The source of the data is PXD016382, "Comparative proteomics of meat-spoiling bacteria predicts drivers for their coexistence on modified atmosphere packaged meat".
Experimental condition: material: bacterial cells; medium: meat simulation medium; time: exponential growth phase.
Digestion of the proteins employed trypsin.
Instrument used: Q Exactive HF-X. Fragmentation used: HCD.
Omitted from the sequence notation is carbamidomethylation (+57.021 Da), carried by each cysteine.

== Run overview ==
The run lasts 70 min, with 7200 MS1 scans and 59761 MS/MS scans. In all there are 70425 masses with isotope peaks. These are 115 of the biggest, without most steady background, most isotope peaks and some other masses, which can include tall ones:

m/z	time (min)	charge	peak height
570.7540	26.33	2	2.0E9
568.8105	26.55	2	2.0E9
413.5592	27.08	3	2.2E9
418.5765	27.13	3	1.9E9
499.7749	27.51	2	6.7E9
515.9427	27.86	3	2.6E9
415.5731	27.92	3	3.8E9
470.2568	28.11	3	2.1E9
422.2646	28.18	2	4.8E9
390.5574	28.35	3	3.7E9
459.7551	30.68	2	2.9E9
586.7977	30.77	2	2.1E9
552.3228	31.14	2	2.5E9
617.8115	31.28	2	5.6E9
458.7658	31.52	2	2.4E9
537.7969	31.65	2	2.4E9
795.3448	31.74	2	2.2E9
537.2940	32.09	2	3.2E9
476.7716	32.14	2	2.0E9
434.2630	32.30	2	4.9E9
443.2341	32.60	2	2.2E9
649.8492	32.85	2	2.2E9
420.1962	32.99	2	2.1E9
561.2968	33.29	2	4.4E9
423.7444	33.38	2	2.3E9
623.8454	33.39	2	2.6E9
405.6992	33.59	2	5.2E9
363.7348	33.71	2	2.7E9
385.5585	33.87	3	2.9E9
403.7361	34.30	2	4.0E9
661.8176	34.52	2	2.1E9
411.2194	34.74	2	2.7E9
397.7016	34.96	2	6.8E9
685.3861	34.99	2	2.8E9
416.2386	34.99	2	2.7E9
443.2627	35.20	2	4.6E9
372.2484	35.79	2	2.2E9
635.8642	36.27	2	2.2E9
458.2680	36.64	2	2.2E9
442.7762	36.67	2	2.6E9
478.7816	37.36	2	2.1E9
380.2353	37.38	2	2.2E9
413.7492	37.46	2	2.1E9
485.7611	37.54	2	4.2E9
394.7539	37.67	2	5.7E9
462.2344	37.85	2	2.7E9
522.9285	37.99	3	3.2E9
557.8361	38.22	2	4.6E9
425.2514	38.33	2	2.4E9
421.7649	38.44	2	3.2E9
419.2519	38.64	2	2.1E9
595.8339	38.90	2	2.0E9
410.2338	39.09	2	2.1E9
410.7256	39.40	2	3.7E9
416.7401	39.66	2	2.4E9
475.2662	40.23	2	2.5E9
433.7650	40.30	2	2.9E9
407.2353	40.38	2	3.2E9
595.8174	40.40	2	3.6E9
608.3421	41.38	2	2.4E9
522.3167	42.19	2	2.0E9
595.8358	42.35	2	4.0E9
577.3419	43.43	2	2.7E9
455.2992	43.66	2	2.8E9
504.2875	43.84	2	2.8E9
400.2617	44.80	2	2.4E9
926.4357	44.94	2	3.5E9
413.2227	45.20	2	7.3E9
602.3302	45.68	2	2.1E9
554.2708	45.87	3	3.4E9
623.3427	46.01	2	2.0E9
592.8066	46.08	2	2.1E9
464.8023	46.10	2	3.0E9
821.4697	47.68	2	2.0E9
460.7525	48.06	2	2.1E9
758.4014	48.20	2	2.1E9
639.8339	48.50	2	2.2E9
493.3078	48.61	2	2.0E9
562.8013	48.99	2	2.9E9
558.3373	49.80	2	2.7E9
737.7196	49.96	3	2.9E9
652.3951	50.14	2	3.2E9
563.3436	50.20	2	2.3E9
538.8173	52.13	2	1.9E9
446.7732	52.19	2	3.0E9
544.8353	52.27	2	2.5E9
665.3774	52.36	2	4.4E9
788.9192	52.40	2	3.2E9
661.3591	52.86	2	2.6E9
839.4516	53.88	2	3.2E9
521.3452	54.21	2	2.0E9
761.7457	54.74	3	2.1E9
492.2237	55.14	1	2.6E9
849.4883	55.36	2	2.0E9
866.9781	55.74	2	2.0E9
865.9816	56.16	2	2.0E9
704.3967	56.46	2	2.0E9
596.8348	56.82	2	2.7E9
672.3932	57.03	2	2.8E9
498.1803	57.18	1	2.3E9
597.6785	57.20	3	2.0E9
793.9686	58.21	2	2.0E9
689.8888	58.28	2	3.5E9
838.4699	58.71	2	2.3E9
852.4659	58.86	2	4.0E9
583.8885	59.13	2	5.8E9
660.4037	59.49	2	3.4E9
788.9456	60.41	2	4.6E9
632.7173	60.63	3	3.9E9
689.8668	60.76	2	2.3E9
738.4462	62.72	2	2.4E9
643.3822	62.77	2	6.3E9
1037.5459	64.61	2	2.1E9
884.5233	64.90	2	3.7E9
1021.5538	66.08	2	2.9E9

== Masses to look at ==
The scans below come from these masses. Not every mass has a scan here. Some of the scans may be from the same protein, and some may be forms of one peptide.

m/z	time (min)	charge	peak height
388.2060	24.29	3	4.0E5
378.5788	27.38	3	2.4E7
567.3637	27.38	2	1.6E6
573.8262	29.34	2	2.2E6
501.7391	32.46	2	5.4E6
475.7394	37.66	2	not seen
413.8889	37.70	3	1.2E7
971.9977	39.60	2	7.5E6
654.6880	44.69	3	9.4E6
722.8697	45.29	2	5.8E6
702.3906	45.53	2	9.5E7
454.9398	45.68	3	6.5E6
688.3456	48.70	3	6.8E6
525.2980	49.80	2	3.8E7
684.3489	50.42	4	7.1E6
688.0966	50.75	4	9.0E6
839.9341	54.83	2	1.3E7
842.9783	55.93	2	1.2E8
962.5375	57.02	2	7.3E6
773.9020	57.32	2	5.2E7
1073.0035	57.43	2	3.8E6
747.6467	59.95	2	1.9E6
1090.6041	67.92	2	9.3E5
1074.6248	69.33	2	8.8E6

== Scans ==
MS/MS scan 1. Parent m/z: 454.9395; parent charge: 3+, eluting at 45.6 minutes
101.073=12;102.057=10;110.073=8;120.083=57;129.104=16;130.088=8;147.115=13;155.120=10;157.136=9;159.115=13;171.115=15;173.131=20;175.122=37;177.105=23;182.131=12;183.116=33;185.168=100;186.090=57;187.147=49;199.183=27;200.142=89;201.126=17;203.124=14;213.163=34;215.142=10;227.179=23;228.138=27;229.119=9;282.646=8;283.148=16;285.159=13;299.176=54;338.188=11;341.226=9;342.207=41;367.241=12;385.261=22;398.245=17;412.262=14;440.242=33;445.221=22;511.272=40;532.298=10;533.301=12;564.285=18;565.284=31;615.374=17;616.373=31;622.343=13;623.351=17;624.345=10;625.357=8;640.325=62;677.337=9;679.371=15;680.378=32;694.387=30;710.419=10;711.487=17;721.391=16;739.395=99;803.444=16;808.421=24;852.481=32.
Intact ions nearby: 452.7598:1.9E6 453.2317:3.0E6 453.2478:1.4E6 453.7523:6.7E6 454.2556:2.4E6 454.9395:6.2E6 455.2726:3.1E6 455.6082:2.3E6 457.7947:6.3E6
Explained peaks: 175.122 [y(1)] | 440.242 [y(4)] | 640.325 [y(6)] | 739.395 [y(7)] | 852.481 [y(8)] | 625.357 [y(12)^2+] | 213.163 [b(2)] | 398.245 [b(4)] | 721.391 [y(7)-18] | 185.168 [a(2)] | 285.159 [int(VAN)] | 299.176 [int(ANL)] | 341.226 [int(NLI)] | 342.207 [int(IVE)] | 412.262 [int(ANLI)] | 102.057 [imm(E)] | 110.073 [imm(H)]
What it could be:
- LVANLIVEAGAHR, 0.99
From: Putative ribose-phosphate pyrophosphokinase (prs, A0A1D2LG69)

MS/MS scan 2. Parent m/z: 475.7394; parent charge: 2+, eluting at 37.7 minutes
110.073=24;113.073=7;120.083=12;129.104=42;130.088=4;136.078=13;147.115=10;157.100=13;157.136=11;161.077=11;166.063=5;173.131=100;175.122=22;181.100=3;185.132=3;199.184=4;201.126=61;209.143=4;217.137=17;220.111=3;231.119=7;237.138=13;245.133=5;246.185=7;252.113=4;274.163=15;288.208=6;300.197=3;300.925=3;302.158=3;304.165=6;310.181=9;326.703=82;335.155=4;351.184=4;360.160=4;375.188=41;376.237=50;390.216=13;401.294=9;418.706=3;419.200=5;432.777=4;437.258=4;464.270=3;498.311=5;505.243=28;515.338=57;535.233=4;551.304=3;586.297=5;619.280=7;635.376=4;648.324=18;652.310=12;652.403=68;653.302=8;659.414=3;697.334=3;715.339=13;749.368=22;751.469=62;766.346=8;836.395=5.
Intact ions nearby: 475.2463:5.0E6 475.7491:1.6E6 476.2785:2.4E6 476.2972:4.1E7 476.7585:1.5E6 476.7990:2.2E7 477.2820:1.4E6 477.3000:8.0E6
Explained peaks: 175.122 [y(1)] | 304.165 [y(2)] | 419.200 [y(3)] | 619.280 [y(5)] | 766.346 [y(6)] | 185.132 [b(2)] | 157.136 [a(2)] | 120.083 [imm(F)]
What it could be:
- ALFAEDER, 0.90
From: Energy-coupling factor transporter ATP-binding protein EcfA2 (ecfAB, A0A1D2KUS5)
Looks chimeric with: SIVHNILR, charge 2, m/z 476.30; its peaks: 201.126 [b(2)] | 288.208 [y(2)] | 300.197 [b(3)] | 401.294 [y(3)] | 437.258 [b(4)] | 515.338 [y(4)] | 551.304 [b(5)] | 652.403 [y(5)] | 751.469 [y(6)]

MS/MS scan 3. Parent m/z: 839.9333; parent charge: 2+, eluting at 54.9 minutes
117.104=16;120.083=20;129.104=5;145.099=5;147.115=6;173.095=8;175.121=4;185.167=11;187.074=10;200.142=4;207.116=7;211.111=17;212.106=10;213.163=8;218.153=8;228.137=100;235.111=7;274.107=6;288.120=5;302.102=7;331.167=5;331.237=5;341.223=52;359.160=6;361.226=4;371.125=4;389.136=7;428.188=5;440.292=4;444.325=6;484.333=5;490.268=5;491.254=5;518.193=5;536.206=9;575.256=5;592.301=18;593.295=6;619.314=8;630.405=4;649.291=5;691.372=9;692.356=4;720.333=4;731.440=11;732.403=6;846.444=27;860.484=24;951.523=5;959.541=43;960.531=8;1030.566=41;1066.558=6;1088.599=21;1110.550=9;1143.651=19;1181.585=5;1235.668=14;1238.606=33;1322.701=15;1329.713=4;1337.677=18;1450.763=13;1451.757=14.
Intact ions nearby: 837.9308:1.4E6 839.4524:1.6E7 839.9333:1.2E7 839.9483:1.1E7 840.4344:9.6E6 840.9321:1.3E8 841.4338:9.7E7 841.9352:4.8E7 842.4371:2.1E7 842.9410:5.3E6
Explained peaks: 175.121 [y(1)] | 361.226 [y(3)] | 490.268 [y(4)] | 619.314 [y(5)] | 732.403 [y(6)] | 846.444 [y(7)] | 1030.566 [y(9)] | 1143.651 [y(10)] | 1329.713 [y(12)] | 235.111 [b(2)] | 536.206 [b(5)] | 649.291 [b(6)] | 720.333 [b(7)] | 518.193 [b(5)-18] | 207.116 [a(2)] | 302.102 [int(DGE)] | 389.136 [int(SDGE)] | 120.083 [imm(F)]
What it could be:
- FSDGEIAINIEESVR, 0.99
From: Putative ribose-phosphate pyrophosphokinase (prs, A0A1D2LG69)
Looks chimeric with: VQLVGDDLFVTNTEK, charge 2, m/z 839.45; its peaks: 147.115 [y(1)] | 228.137 [b(2)] | 341.223 [b(3)] | 440.292 [b(4)] | 491.254 [y(4)] | 592.301 [y(5)] | 691.372 [y(6)] | 951.523 [y(8)] | 1066.558 [y(9)] | 1181.585 [y(10)] | 1238.606 [y(11)] | 1337.677 [y(12)] | 1450.763 [y(13)]

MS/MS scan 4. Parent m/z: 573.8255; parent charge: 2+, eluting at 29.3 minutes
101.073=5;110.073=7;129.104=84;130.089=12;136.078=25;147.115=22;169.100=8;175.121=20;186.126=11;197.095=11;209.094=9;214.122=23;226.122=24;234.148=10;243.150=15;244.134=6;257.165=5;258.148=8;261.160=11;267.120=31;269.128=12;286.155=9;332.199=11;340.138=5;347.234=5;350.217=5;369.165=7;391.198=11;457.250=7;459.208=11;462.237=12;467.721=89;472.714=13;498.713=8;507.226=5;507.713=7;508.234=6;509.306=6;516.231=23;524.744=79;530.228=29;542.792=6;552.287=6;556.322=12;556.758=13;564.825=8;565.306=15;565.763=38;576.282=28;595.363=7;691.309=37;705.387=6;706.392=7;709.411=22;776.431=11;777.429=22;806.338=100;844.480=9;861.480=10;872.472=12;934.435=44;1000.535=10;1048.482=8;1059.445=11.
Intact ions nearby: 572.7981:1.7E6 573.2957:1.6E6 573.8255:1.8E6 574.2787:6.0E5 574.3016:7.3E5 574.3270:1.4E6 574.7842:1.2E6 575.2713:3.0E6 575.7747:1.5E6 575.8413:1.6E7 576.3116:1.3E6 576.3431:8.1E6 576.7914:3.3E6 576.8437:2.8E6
Explained peaks: 147.115 [y(1)] | 552.287 [y(4)] | 509.306 [y(8)^2+] | 286.155 [b(2)] | 595.363 [b(5)] | 709.411 [b(6)] | 872.472 [b(7)] | 1000.535 [b(8)] | 129.104 [y(1)-18] | 130.089 [y(1)-17] | 257.165 [y(2)-18] | 258.148 [y(2)-17] | 844.480 [y(7)-17] | 269.128 [b(2)-17] | 564.825 [precursor-18^2+] | 565.306 [precursor-17^2+] | 101.073 [imm(Q)] | 136.078 [imm(Y)]
What it could be:
- ERPLVNYQK, 0.99
From: Uncharacterized protein (BTBSAS_90013, A0A1D2L5R7)

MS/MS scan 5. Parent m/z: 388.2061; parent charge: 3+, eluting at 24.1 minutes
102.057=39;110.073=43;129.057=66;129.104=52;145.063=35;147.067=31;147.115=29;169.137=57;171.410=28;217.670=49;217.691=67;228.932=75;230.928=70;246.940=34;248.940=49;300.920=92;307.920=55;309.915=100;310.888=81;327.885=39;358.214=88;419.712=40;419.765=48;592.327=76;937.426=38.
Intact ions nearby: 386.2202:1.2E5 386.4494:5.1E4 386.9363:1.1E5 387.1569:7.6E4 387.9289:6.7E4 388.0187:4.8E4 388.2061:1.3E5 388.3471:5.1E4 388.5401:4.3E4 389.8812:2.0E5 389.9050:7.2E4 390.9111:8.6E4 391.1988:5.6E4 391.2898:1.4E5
Explained peaks: -
What it could be: no peptide assigned

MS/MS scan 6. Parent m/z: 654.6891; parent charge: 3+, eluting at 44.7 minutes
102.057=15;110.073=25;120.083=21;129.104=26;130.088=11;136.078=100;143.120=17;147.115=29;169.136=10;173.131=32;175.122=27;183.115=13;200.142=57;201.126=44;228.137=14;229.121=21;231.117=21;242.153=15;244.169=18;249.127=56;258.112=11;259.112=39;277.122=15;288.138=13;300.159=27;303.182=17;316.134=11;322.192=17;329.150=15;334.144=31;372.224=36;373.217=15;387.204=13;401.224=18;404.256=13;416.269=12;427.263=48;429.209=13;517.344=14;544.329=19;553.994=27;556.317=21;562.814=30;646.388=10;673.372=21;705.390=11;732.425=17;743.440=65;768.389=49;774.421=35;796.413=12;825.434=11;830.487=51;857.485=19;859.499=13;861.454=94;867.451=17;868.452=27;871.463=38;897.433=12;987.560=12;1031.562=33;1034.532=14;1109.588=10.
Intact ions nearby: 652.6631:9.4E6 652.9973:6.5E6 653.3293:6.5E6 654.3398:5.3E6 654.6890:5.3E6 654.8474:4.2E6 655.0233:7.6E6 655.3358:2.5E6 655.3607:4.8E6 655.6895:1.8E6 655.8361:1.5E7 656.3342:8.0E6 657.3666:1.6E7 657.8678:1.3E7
Explained peaks: 147.115 [y(1)] | 404.256 [y(4)] | 517.344 [y(5)] | 646.388 [y(6)] | 743.440 [y(7)] | 372.224 [y(7)^2+] | 857.485 [y(8)] | 200.142 [b(2)] | 556.317 [b(5)] | 871.463 [b(8)] | 1034.532 [b(9)] | 129.104 [y(1)-18] | 130.088 [y(1)-17] | 183.115 [b(2)-17] | 300.159 [int(EIG)] | 102.057 [imm(E)] | 136.078 [imm(Y)]
What it could be:
- KAENIVSEYANPEIGTVK, 0.98
From: LysR family transcriptional regulator (gltC, A0A1D2KXY6)
Looks chimeric with: EFGLSTEQLQR, charge 2, m/z 654.34; its peaks: 175.122 [y(1)] | 277.122 [b(2)] | 303.182 [y(2)] | 334.144 [b(3)] | 416.269 [y(3)] | 544.329 [y(4)] | 673.372 [y(5)] | 774.421 [y(6)] | 861.454 [y(7)] | 1031.562 [y(9)]

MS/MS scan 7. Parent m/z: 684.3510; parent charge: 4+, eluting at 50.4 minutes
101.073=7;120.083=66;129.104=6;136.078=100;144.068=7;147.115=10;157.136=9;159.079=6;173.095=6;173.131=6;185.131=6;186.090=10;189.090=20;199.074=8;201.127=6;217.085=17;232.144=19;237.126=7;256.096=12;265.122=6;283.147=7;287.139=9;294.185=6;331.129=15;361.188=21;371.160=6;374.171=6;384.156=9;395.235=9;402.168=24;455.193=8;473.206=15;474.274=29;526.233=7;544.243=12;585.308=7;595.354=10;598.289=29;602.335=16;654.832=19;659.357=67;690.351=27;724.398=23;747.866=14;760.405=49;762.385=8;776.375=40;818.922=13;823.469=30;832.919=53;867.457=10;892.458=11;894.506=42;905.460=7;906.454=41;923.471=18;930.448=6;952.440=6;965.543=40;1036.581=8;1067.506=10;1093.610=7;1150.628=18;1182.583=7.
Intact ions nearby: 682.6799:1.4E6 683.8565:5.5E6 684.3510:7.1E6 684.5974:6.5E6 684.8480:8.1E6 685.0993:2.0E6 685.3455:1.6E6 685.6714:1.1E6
Explained peaks: 232.144 [y(2)] | 361.188 [y(3)] | 474.274 [y(4)] | 602.335 [y(5)] | 659.357 [y(6)] | 760.405 [y(7)] | 923.471 [y(8)] | 930.448 [b(8)] | 1067.506 [b(9)] | 598.289 [b(10)^2+] | 654.832 [b(11)^2+] | 690.351 [b(12)^2+] | 747.866 [b(13)^2+] | 776.375 [b(14)^2+] | 832.919 [b(15)^2+] | 906.454 [b(16)^2+] | 585.308 [y(5)-17] | 905.460 [y(8)-18] | 157.136 [int(IA-28)] | 159.079 [int(TG)] | 185.131 [int(IA)] | 186.090 [int(GQ)] | 237.126 [int(YT-28)] | 265.122 [int(YT)] | 287.139 [int(TGQ)] | 101.073 [imm(Q)] | 120.083 [imm(F)] | 136.078 [imm(Y)]
What it could be:
- GMLVDREEHQIAN[Deamidated]GLFYTGQLEGR, 0.99
From: 5'-methylthioadenosine/S-adenosylhomocysteine nucleosidase (mtnN, A0A1D2L038)

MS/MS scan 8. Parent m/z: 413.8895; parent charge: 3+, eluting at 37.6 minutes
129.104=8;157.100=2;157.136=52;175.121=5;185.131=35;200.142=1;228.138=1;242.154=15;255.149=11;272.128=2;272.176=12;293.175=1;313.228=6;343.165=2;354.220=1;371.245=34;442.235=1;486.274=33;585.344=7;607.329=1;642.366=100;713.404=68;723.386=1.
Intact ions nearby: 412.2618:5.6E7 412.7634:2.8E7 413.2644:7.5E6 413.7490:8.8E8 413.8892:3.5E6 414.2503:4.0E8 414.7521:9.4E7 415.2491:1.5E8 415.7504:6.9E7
Explained peaks: -
What it could be: unknown

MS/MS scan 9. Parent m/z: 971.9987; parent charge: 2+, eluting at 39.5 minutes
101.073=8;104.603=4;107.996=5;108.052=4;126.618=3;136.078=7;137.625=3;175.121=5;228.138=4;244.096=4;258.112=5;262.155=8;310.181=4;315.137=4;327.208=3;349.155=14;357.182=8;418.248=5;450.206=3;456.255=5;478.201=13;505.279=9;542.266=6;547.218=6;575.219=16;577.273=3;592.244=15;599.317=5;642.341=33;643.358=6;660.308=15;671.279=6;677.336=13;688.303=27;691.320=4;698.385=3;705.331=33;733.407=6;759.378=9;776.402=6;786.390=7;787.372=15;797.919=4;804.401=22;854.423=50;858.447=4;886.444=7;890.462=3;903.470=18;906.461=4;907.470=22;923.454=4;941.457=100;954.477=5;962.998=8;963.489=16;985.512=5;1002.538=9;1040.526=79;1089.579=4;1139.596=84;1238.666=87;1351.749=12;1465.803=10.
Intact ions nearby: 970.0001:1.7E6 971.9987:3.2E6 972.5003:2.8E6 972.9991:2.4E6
Explained peaks: 175.121 [y(1)] | 262.155 [y(2)] | 418.248 [y(4)] | 505.279 [y(5)] | 642.341 [y(6)] | 854.423 [y(8)] | 941.457 [y(9)] | 1040.526 [y(10)] | 1139.596 [y(11)] | 1238.666 [y(12)] | 1351.749 [y(13)] | 1465.803 [y(14)] | 733.407 [y(14)^2+] | 797.919 [y(15)^2+] | 890.462 [y(17)^2+] | 349.155 [b(3)] | 478.201 [b(4)] | 592.244 [b(5)] | 705.331 [b(6)] | 804.401 [b(7)] | 903.470 [b(8)] | 1002.538 [b(9)] | 1089.579 [b(10)] | 923.454 [y(9)-18] | 575.219 [b(5)-17] | 688.303 [b(6)-17] | 786.390 [b(7)-18] | 787.372 [b(7)-17] | 886.444 [b(8)-17] | 985.512 [b(9)-17] | 450.206 [a(4)] | 677.336 [a(6)] | 776.402 [a(7)] | 962.998 [precursor-18^2+] | 963.489 [precursor-17^2+] | 228.138 [int(NI)] | 244.096 [int(EN)] | 258.112 [int(QE)] | 315.137 [int(GQE)] | 327.208 [int(NIV)] | 357.182 [int(ENI)] | 456.255 [int(ENIV)] | 101.073 [imm(Q)] | 136.078 [imm(Y)]
What it could be:
- YGQENIVVVSPDHSGVSR, 0.99
From: Putative ribose-phosphate pyrophosphokinase (prs, A0A1D2LG69)

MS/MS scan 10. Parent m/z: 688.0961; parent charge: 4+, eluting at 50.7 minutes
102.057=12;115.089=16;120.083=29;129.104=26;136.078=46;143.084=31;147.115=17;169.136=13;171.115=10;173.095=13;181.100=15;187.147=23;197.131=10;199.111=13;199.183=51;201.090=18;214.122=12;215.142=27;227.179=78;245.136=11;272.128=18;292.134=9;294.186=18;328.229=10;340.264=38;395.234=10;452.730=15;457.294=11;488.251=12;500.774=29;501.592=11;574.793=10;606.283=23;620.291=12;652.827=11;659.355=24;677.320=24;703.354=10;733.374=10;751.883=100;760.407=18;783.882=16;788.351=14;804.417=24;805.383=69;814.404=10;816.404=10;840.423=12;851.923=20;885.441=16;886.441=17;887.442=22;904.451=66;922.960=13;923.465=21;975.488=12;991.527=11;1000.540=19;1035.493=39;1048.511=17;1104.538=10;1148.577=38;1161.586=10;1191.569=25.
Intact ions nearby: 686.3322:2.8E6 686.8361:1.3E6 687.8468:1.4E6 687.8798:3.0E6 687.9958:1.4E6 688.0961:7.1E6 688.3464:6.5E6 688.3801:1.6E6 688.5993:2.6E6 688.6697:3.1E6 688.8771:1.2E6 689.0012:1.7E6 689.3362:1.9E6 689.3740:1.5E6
Explained peaks: 147.115 [y(1)] | 294.186 [y(2)] | 395.234 [y(3)] | 659.355 [y(5)] | 1104.538 [y(9)] | 1191.569 [y(10)] | 652.827 [y(11)^2+] | 703.354 [y(12)^2+] | 751.883 [y(13)^2+] | 501.592 [y(13)^3+] | 816.404 [y(14)^2+] | 851.923 [y(15)^2+] | 887.442 [y(16)^2+] | 922.960 [y(17)^2+] | 805.383 [b(7)] | 904.451 [b(8)] | 452.730 [b(8)^2+] | 975.488 [b(9)] | 488.251 [b(9)^2+] | 129.104 [y(1)-18] | 885.441 [y(7)-17] | 788.351 [b(7)-17] | 886.441 [b(8)-18] | 814.404 [b(16)-17^2+] | 115.089 [int(AA-28)] | 143.084 [int(AA)] | 171.115 [int(LG)] | 173.095 [int(AE-28)] | 181.100 [int(PT-18)] | 187.147 [int(TI-28)] | 197.131 [int(TI-18)] | 199.111 [int(PT)] | 201.090 [int(AE)] | 214.122 [int(AAA)] | 215.142 [int(TI)] | 272.128 [int(AAE)] | 102.057 [imm(E)] | 120.083 [imm(F)] | 136.078 [imm(Y)] | 923.465 [y(17)^2+ iso1]
What it could be:
- DDKFELGVAAAEPTISSDDKTYTFK with an M+1 precursor, 0.90
From: Peptide ABC transporter substrate-binding protein (oppA, A0A1D2KMJ9)
Looks chimeric with: ILLMVQAGDATDK, charge 2, m/z 687.88; its peaks: 227.179 [b(2)] | 340.264 [b(3)] | 606.283 [y(6)] | 677.320 [y(7)] | 1035.493 [y(10)] | 1148.577 [y(11)]

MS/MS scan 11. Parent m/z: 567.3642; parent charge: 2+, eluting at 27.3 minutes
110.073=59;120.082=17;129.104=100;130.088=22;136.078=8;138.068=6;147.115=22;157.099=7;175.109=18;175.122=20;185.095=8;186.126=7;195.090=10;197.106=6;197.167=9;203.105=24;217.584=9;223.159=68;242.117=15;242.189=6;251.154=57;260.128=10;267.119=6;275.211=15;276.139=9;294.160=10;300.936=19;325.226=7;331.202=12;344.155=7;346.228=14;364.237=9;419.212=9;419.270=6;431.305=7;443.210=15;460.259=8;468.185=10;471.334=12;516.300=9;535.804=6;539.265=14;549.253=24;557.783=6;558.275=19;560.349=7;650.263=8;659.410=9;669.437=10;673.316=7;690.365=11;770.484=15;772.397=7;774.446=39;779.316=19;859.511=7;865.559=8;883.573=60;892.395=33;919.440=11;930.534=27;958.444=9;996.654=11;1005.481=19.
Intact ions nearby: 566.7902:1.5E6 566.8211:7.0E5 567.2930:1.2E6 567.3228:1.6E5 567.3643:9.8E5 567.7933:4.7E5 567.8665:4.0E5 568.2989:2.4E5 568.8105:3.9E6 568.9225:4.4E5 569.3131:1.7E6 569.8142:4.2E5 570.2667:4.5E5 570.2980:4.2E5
Explained peaks: 147.115 [y(1)] | 275.211 [y(2)] | 471.334 [y(4)] | 669.437 [y(6)] | 770.484 [y(7)] | 883.573 [y(8)] | 996.654 [y(9)] | 251.154 [b(2)] | 364.237 [b(3)] | 859.511 [b(8)] | 129.104 [y(1)-18] | 130.088 [y(1)-17] | 865.559 [y(8)-18] | 346.228 [b(3)-18] | 223.159 [a(2)] | 325.226 [int(PVK)] | 110.073 [imm(H)]
What it could be:
- HILTPTPVKK, 0.99
From: Methionyl-tRNA formyltransferase (fmt, A0A1D2JXB8)

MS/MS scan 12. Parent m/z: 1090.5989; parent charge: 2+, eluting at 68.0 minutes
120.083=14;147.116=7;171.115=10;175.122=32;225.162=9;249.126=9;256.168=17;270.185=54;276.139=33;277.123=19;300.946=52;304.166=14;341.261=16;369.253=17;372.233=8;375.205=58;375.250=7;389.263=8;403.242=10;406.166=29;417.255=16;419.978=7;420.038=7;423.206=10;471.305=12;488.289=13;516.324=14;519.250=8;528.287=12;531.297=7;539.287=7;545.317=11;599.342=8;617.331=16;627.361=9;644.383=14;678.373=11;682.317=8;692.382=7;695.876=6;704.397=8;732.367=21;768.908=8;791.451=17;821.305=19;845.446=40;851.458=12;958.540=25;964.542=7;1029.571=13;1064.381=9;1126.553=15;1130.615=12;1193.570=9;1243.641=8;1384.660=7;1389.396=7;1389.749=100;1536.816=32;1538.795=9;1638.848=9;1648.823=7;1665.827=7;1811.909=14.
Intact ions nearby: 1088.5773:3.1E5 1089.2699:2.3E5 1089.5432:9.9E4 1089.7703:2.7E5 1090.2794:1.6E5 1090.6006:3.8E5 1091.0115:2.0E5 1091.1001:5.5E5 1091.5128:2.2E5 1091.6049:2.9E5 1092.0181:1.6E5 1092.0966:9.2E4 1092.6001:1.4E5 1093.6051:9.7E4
Explained peaks: 147.116 [y(1)] | 704.397 [y(6)] | 851.458 [y(7)] | 964.542 [y(8)] | 1389.749 [y(12)] | 1536.816 [y(13)] | 768.908 [y(13)^2+] | 1811.909 [y(15)] | 171.115 [b(2)] | 270.185 [b(3)] | 369.253 [b(4)] | 516.324 [b(5)] | 644.383 [b(6)] | 791.451 [b(7)] | 627.361 [b(6)-17] | 341.261 [a(4)] | 256.168 [int(GVV)] | 375.205 [int(VFQ)] | 406.166 [int(FEE)] | 423.206 [int(FQF)] | 519.250 [int(LFEE)] | 539.287 [int(PEAQL)] | 120.083 [imm(F)]
What it could be:
- IGVVFQFPEAQLFEETVVK, 0.99
From: Energy-coupling factor transporter ATP-binding protein EcfA2 (ecfAB, A0A1D2KUS5)

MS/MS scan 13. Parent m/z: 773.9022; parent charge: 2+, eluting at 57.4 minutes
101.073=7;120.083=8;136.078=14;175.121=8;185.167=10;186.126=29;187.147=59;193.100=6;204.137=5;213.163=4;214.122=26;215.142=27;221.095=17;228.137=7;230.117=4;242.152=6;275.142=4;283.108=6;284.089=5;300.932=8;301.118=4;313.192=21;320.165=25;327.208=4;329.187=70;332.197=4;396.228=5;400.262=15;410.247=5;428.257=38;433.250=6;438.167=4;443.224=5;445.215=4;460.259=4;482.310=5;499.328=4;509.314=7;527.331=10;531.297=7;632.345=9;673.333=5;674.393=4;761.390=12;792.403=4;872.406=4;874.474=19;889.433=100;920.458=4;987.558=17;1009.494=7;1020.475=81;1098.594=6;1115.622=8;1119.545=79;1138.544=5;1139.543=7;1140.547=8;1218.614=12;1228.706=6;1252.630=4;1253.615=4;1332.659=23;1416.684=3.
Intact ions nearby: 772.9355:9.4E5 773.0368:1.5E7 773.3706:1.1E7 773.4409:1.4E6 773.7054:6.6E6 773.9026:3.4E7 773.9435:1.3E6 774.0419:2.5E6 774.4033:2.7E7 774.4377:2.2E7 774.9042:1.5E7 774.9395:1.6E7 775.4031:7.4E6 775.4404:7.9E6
Explained peaks: 175.121 [y(1)] | 889.433 [y(7)] | 445.215 [y(7)^2+] | 1020.475 [y(8)] | 1119.545 [y(9)] | 1218.614 [y(10)] | 1332.659 [y(11)] | 215.142 [b(2)] | 329.187 [b(3)] | 428.257 [b(4)] | 527.331 [b(5)] | 872.406 [y(7)-17] | 410.247 [b(4)-18] | 509.314 [b(5)-18] | 187.147 [a(2)] | 400.262 [a(4)] | 499.328 [a(5)] | 186.126 [int(NV-28)] | 214.122 [int(NV)] | 228.137 [int(IN)] | 313.192 [int(NVV)] | 327.208 [int(INV)] | 120.083 [imm(F)] | 136.078 [imm(Y)]
What it could be:
- TINVVMPYFGYSR, 0.99
From: Putative ribose-phosphate pyrophosphokinase (prs, A0A1D2LG69)
Looks chimeric with: GYVLQLLETAQQGK, charge 2, m/z 774.44; its peaks: 204.137 [y(2)] | 221.095 [b(2)] | 320.165 [b(3)] | 332.197 [y(3)] | 433.250 [b(4)] | 460.259 [y(4)] | 531.297 [y(5)] | 632.345 [y(6)] | 674.393 [b(6)] | 761.390 [y(7)] | 874.474 [y(8)] | 987.558 [y(9)] | 1115.622 [y(10)] | 1228.706 [y(11)]

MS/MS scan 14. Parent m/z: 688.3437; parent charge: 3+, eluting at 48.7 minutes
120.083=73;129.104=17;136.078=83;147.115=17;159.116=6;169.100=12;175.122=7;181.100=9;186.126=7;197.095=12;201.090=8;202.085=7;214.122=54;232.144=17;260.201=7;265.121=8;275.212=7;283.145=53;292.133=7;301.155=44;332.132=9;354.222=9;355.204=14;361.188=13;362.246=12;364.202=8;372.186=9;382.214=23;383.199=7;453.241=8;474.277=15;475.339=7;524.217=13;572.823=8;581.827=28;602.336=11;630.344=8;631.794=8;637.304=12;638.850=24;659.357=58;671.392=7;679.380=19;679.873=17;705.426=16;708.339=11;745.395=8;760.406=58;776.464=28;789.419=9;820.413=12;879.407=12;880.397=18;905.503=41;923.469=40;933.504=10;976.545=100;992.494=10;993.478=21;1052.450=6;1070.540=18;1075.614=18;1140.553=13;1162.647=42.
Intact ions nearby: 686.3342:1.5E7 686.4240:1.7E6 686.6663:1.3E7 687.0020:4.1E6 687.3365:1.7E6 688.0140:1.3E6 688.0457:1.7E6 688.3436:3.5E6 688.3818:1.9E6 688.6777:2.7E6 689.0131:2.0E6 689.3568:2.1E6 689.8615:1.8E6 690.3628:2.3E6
Against scan 7, the neutral mass is about 671.37 Da lighter. Shared peaks include scan 7's y(2), y(3), y(4), y(5), y(6), y(7) and y(8).
Explained peaks: 175.122 [y(1)] | 232.144 [y(2)] | 361.188 [y(3)] | 181.100 [y(3)^2+] | 474.277 [y(4)] | 602.336 [y(5)] | 659.357 [y(6)] | 760.406 [y(7)] | 923.469 [y(8)] | 1070.540 [y(9)] | 524.217 [b(4)] | 637.304 [b(5)] | 708.339 [b(6)] | 880.397 [b(8)] | 993.478 [b(9)] | 1140.553 [b(10)] | 120.083 [imm(F)] | 136.078 [imm(Y)]
What it could be:
- EEHQIAN[Deamidated]GLFYTGQLEGR, 0.95
From: 5'-methylthioadenosine/S-adenosylhomocysteine nucleosidase (mtnN, A0A1D2L038)

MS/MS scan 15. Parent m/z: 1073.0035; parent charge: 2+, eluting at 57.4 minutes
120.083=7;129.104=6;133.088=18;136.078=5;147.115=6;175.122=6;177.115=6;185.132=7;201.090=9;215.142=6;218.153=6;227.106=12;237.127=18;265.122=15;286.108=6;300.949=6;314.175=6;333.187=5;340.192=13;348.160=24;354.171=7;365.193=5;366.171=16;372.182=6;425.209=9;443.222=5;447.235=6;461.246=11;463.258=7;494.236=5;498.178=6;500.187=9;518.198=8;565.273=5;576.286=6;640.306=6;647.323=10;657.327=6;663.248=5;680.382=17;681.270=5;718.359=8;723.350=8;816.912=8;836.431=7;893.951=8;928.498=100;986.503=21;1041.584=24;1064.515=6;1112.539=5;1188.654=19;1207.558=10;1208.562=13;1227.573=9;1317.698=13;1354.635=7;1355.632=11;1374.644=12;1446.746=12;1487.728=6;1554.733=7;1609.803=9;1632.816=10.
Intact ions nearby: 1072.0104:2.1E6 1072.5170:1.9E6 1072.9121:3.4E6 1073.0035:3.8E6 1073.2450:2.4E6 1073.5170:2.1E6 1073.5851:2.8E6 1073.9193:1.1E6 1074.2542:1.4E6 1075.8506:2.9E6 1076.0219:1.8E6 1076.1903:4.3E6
Explained peaks: 175.122 [y(1)] | 447.235 [y(4)] | 576.286 [y(5)] | 647.323 [y(6)] | 718.359 [y(7)] | 928.498 [y(9)] | 1041.584 [y(10)] | 1188.654 [y(11)] | 1317.698 [y(12)] | 1446.746 [y(13)] | 1609.803 [y(14)] | 286.108 [b(3)-18] | 518.198 [b(5)-18] | 681.270 [b(6)-18] | 120.083 [imm(F)] | 136.078 [imm(Y)]
What it could be:
- ESSMTYEEFLPLAAENSAR, 0.90
From: 5'-methylthioadenosine/S-adenosylhomocysteine nucleosidase (mtnN, A0A1D2L038)
Looks chimeric with: ELEAFAQFGSDLDEQTQSK, charge 2, m/z 1072.01; its peaks: 147.115 [y(1)] | 372.182 [b(3)] | 443.222 [b(4)] | 463.258 [y(4)] | 1207.558 [y(11)] | 1354.635 [y(12)]

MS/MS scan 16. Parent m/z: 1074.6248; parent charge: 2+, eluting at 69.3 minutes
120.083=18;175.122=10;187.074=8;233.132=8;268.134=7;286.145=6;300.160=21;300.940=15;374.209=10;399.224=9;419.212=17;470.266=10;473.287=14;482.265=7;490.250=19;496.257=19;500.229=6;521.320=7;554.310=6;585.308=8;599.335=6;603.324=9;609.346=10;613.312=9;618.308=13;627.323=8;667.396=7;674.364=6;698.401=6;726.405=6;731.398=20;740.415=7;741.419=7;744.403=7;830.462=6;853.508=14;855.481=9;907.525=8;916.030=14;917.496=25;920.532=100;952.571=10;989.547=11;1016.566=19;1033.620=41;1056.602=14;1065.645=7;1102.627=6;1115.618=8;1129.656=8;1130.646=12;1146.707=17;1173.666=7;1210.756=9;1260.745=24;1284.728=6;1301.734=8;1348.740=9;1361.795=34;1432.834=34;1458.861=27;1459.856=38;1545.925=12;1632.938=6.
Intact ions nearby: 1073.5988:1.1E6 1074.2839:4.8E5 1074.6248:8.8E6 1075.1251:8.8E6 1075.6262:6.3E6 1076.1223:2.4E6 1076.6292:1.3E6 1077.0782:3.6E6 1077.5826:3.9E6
Explained peaks: 175.122 [y(1)] | 496.257 [y(4)] | 609.346 [y(5)] | 920.532 [y(8)] | 1033.620 [y(9)] | 1146.707 [y(10)] | 1260.745 [y(11)] | 1361.795 [y(12)] | 1432.834 [y(13)] | 1545.925 [y(14)] | 1632.938 [y(15)] | 916.030 [y(17)^2+] | 989.547 [y(18)^2+] | 603.324 [b(6)] | 1115.618 [b(11)] | 1129.656 [y(10)-17] | 907.525 [y(17)-17^2+] | 585.308 [b(6)-18] | 698.401 [b(7)-18] | 268.134 [int(PTS-18)] | 286.145 [int(PTS)] | 470.266 [int(PTSLA)] | 120.083 [imm(F)]
What it could be:
- IGFPTSLATNLLPTLISSFR, 0.99
From: LysR family transcriptional regulator (gltC, A0A1D2KXY6)

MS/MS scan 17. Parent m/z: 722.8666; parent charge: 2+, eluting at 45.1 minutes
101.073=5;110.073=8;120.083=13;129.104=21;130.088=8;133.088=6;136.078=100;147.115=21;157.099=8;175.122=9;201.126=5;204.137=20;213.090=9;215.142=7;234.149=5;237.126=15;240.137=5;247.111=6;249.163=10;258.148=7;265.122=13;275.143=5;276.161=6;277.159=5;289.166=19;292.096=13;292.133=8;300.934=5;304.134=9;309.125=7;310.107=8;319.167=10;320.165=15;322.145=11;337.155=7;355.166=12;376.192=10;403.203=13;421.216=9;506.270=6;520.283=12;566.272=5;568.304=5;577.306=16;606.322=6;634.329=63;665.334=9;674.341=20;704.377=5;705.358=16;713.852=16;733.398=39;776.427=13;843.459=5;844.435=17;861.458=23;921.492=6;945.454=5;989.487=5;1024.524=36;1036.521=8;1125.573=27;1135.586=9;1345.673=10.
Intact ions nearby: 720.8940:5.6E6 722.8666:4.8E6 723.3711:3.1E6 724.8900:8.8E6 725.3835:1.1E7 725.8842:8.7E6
Explained peaks: 147.115 [y(1)] | 276.161 [y(2)] | 520.283 [y(4)] | 577.306 [y(5)] | 634.329 [y(6)] | 733.398 [y(7)] | 861.458 [y(8)] | 1024.524 [y(9)] | 1125.573 [y(10)] | 1345.673 [y(12)] | 157.099 [b(2)] | 320.165 [b(3)] | 421.216 [b(4)] | 130.088 [y(1)-17] | 258.148 [y(2)-18] | 844.435 [y(8)-17] | 403.203 [b(4)-18] | 566.272 [b(5)-18] | 129.104 [a(2)] | 237.126 [int(YT-28)] | 247.111 [int(YT-18)] | 265.122 [int(YT)] | 292.133 [int(YQ)] | 304.134 [int(GYT-18)] | 322.145 [int(GYT)] | 101.073 [imm(Q)] | 120.083 [imm(F)] | 136.078 [imm(Y)]
What it could be:
- VGYTYQVGGPFEK, 0.99
From: Energy-coupling factor transporter ATP-binding protein EcfA2 (ecfAB, A0A1D2KUS5)

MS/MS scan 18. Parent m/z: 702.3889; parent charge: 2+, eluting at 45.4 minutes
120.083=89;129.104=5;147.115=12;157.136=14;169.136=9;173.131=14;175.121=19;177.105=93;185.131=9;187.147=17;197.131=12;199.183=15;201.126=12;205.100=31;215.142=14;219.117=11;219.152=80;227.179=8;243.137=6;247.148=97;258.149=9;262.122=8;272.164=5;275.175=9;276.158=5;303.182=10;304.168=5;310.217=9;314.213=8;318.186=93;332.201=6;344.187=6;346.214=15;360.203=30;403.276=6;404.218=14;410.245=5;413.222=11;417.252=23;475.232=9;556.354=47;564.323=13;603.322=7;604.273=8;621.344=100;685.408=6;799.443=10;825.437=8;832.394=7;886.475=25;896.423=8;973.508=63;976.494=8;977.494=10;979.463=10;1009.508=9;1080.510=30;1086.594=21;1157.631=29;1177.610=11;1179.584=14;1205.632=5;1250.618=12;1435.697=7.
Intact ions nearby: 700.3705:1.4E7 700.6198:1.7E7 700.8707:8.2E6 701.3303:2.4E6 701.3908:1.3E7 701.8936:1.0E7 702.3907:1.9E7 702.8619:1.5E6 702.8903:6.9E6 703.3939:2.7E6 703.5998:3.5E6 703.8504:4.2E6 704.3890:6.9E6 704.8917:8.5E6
Explained peaks: 147.115 [y(1)] | 275.175 [y(2)] | 346.214 [y(3)] | 556.354 [y(5)] | 799.443 [y(7)] | 886.475 [y(8)] | 973.508 [y(9)] | 1086.594 [y(10)] | 1157.631 [y(11)] | 247.148 [b(2)] | 318.186 [b(3)] | 129.104 [y(1)-18] | 258.149 [y(2)-17] | 219.152 [a(2)] | 157.136 [int(AL-28)] | 173.131 [int(LS-28)] | 185.131 [int(AL)] | 201.126 [int(LS)] | 219.117 [int(FA)] | 272.164 [int(ALS)] | 332.201 [int(FAL)] | 410.245 [int(PLAQ)] | 120.083 [imm(F)]
What it could be:
- VFALSSNEPLAQK, 0.99
From: Putative ribose-phosphate pyrophosphokinase (prs, A0A1D2LG69)

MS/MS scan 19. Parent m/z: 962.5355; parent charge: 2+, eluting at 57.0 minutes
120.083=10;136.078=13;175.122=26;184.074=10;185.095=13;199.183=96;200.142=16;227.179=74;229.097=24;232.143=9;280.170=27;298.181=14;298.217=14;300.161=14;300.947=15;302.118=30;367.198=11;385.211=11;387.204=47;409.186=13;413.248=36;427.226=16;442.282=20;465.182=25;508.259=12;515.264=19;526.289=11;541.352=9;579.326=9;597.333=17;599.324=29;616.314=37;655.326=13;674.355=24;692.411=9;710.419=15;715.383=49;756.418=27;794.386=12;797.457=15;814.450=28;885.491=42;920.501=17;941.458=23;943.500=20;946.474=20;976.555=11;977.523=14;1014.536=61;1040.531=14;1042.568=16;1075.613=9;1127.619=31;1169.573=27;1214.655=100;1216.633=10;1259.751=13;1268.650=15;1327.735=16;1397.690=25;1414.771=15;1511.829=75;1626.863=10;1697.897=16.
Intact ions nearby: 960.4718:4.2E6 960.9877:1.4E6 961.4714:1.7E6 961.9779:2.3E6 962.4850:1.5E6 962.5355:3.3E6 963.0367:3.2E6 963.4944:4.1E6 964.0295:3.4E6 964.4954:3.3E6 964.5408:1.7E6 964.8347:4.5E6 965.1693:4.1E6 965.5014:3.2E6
Explained peaks: 175.122 [y(1)] | 387.204 [y(3)] | 515.264 [y(4)] | 616.314 [y(5)] | 715.383 [y(6)] | 814.450 [y(7)] | 885.491 [y(8)] | 1014.536 [y(9)] | 1127.619 [y(10)] | 1214.655 [y(11)] | 1327.735 [y(12)] | 1414.771 [y(13)] | 1511.829 [y(14)] | 756.418 [y(14)^2+] | 1626.863 [y(15)] | 1697.897 [y(16)] | 227.179 [b(2)] | 298.217 [b(3)] | 413.248 [b(4)] | 597.333 [b(6)] | 710.419 [b(7)] | 797.457 [b(8)] | 579.326 [b(6)-18] | 692.411 [b(7)-18] | 199.183 [a(2)] | 185.095 [int(PS)] | 280.170 [int(PSI-18)] | 298.181 [int(PSI)] | 300.161 [int(IAD)] | 385.211 [int(PSIS)]
What it could be:
- LIADPSISIEAVVTQPDR, 0.99
From: Methionyl-tRNA formyltransferase (fmt, A0A1D2JXB8)

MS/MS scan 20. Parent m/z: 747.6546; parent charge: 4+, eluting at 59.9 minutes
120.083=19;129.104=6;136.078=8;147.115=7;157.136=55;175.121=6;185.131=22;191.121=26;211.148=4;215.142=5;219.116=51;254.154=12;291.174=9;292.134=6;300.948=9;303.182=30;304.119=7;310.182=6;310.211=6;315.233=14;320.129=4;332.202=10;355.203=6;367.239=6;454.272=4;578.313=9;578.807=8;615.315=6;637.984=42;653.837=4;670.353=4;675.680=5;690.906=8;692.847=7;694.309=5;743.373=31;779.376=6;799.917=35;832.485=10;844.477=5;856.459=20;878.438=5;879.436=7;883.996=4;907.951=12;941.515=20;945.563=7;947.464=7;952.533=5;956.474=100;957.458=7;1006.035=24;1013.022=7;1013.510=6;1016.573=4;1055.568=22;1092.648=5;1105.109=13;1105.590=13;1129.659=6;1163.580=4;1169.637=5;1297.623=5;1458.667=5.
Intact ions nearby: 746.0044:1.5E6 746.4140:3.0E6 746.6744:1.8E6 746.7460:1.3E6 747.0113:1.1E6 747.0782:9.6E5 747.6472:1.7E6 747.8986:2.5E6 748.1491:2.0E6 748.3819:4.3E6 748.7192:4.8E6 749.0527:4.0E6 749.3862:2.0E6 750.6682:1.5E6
Explained peaks: 175.121 [y(1)] | 303.182 [y(2)] | 578.313 [y(9)^2+] | 692.847 [y(11)^2+] | 743.373 [y(12)^2+] | 799.917 [y(13)^2+] | 856.459 [y(14)^2+] | 941.515 [y(16)^2+] | 1006.035 [y(17)^2+] | 1055.568 [y(18)^2+] | 1105.109 [y(19)^2+] | 185.131 [b(2)] | 779.376 [b(7)] | 878.438 [b(8)] | 1163.580 [b(11)] | 254.154 [b(3)-18] | 355.203 [b(4)-18] | 157.136 [a(2)] | 215.142 [int(LT)] | 292.134 [int(YQ)] | 304.119 [int(STD)] | 120.083 [imm(F)] | 136.078 [imm(Y)]
What it could be:
- AISTDYQVVEGLILTNDSFIHRPDQR, 0.90
From: 5'-methylthioadenosine/S-adenosylhomocysteine nucleosidase (mtnN, A0A1D2L038)

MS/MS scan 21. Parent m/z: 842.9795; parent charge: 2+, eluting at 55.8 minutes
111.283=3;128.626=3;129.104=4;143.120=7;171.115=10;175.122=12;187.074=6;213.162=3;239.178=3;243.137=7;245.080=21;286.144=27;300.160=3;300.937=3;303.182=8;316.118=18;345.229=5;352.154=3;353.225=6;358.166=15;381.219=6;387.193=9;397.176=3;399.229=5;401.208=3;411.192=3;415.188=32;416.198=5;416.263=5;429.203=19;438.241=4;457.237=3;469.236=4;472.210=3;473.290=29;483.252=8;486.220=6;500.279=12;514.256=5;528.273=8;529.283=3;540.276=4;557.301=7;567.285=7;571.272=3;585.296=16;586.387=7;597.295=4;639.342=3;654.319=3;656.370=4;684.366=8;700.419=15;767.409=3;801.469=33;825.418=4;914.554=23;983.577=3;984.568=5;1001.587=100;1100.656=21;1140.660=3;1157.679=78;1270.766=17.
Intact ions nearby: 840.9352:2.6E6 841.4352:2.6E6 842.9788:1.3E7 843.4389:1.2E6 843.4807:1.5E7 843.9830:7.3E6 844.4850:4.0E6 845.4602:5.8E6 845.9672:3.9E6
Explained peaks: 175.122 [y(1)] | 303.182 [y(2)] | 416.263 [y(3)] | 473.290 [y(4)] | 700.419 [y(6)] | 801.469 [y(7)] | 914.554 [y(8)] | 1001.587 [y(9)] | 1100.656 [y(10)] | 1157.679 [y(11)] | 1270.766 [y(12)] | 171.115 [b(2)] | 286.144 [b(3)] | 415.188 [b(4)] | 528.273 [b(5)] | 585.296 [b(6)] | 684.366 [b(7)] | 983.577 [y(9)-18] | 984.568 [y(9)-17] | 1140.660 [y(11)-17] | 397.176 [b(4)-18] | 567.285 [b(6)-18] | 143.120 [a(2)] | 387.193 [a(4)] | 500.279 [a(5)] | 557.301 [a(6)] | 656.370 [a(7)] | 187.074 [int(AD)] | 243.137 [int(EL)] | 245.080 [int(DE)] | 300.160 [int(ELG)] | 316.118 [int(ADE)] | 358.166 [int(DEL)] | 399.229 [int(ELGV)] | 429.203 [int(ADEL)]
What it could be:
- VADELGVSLTNIGLQR, 0.99
From: Putative ribose-phosphate pyrophosphokinase (prs, A0A1D2LG69)

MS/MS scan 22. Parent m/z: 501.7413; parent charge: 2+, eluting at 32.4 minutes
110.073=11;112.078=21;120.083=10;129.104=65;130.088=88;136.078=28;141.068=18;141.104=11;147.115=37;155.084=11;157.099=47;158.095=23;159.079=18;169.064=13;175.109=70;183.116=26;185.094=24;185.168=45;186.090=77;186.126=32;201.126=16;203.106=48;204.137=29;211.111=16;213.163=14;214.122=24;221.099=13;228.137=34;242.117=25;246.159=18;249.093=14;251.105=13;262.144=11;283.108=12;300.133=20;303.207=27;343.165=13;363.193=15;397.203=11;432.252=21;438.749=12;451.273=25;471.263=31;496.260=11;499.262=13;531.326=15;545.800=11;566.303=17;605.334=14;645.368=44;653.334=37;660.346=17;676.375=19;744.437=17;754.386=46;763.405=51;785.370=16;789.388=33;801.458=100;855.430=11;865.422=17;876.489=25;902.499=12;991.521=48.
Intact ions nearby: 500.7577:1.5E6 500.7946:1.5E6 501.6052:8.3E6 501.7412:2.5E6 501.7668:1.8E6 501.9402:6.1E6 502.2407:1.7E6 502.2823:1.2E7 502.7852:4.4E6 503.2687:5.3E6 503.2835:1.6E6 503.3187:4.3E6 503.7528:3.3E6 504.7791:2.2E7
Explained peaks: 451.273 [y(3)] | 566.303 [y(4)] | 653.334 [y(5)] | 754.386 [y(6)] | 855.430 [y(7)] | 249.093 [b(2)] | 158.095 [y(1)-17] | 185.094 [b(2)-64] | 221.099 [a(2)] | 136.078 [imm(Y)]
What it could be:
- M[Oxidation]TTSDYLR, 0.90
From: Methionyl-tRNA formyltransferase (fmt, A0A1D2JXB8)
Looks chimeric with: TTGVNVEVGK, charge 2, m/z 502.28; its peaks: 147.115 [y(1)] | 203.106 [b(2)] | 204.137 [y(2)] | 303.207 [y(3)] | 432.252 [y(4)] | 645.368 [y(6)] | 744.437 [y(7)] | 801.458 [y(8)]

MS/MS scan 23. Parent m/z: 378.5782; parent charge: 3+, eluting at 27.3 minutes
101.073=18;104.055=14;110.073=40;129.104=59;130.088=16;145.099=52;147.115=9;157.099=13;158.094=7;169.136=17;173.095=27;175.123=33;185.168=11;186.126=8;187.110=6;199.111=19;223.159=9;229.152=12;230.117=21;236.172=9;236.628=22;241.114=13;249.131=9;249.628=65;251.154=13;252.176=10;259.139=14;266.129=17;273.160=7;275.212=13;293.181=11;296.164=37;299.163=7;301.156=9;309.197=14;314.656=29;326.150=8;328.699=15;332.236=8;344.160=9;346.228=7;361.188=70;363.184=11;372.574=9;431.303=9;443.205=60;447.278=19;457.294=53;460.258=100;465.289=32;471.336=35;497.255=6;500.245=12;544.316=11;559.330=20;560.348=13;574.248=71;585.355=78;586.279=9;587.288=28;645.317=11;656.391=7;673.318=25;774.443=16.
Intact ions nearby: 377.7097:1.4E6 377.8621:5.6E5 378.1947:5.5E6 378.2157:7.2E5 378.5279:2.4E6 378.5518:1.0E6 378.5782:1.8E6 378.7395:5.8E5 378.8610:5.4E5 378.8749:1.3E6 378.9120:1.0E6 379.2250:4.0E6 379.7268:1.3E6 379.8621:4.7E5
Same neutral mass as scan 11, at another charge and at about the same time. The peaks in common include scan 11's b(2), y(1), y(2) and y(4).
Explained peaks: 147.115 [y(1)] | 275.212 [y(2)] | 471.336 [y(4)] | 236.172 [y(4)^2+] | 251.154 [b(2)] | 465.289 [b(4)] | 129.104 [y(1)-18] | 130.088 [y(1)-17] | 346.228 [b(3)-18] | 447.278 [b(4)-18] | 223.159 [a(2)] | 372.574 [precursor-18^3+] | 110.073 [imm(H)]
What it could be:
- HILTPTPVKK, 0.99
From: Methionyl-tRNA formyltransferase (fmt, A0A1D2JXB8)
Looks chimeric with: GRNDMVVGER, charge 3, m/z 378.19; its peaks: 175.123 [y(1)] | 361.188 [y(3)] | 443.205 [b(4)] | 460.258 [y(4)] | 559.330 [y(5)] | 574.248 [b(5)] | 673.318 [b(6)]

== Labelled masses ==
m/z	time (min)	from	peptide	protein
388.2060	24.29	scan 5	unknown	-
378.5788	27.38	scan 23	HILTPTPVKK	fmt
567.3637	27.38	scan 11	HILTPTPVKK	fmt
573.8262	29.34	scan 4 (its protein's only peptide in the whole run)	ERPLVNYQK	Uncharacterized protein (A0A1D2L5R7) (rests on one peptide)
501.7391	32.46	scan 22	M[Oxidation]TTSDYLR	fmt
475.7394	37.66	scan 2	ALFAEDER	ecfAB
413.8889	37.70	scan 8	unknown	-
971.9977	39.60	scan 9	YGQENIVVVSPDHSGVSR	prs
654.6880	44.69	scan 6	KAENIVSEYANPEIGTVK	gltC
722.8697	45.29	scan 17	VGYTYQVGGPFEK	ecfAB
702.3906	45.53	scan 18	VFALSSNEPLAQK	prs
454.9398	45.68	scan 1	LVANLIVEAGAHR	prs
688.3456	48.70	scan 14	EEHQIAN[Deamidated]GLFYTGQLEGR	mtnN
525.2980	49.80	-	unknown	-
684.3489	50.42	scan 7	GMLVDREEHQIAN[Deamidated]GLFYTGQLEGR	mtnN
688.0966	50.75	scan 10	DDKFELGVAAAEPTISSDDKTYTFK with an M+1 precursor	oppA
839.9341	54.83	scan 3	FSDGEIAINIEESVR	prs
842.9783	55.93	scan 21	VADELGVSLTNIGLQR	prs
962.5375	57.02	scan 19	LIADPSISIEAVVTQPDR	fmt
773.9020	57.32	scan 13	TINVVMPYFGYSR	prs
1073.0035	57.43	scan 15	ESSMTYEEFLPLAAENSAR	mtnN
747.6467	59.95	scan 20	AISTDYQVVEGLILTNDSFIHRPDQR	mtnN
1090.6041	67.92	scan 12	IGVVFQFPEAQLFEETVVK	ecfAB
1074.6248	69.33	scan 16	IGFPTSLATNLLPTLISSFR	gltC

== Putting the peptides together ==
- Scans 1, 3, 9, 13, 18 and 21: 6 peptides of Putative ribose-phosphate pyrophosphokinase (prs, A0A1D2LG69). These scans cover residues 10-53, 88-100, 115-127 and 163-180 of its 311 residues.
- Scans 2, 12 and 17: 3 peptides of Energy-coupling factor transporter ATP-binding protein EcfA2 (ecfAB, A0A1D2KUS5). These scans cover residues 8-20, 87-105 and 232-239 of its 290 residues.
- Scans 6 and 16: 2 peptides of LysR family transcriptional regulator (gltC, A0A1D2KXY6). These scans cover residues 77-114 of its 301 residues.
- Scans 7, 14, 15 and 20: 4 peptides of 5'-methylthioadenosine/S-adenosylhomocysteine nucleosidase (mtnN, A0A1D2L038). These scans cover residues 18-41, 135-160 and 204-222 of its 232 residues.
- Scans 11, 19, 22 and 23: 3 peptides of Methionyl-tRNA formyltransferase (fmt, A0A1D2JXB8). These scans cover residues 20-37, 43-52 and 293-300 of its 314 residues.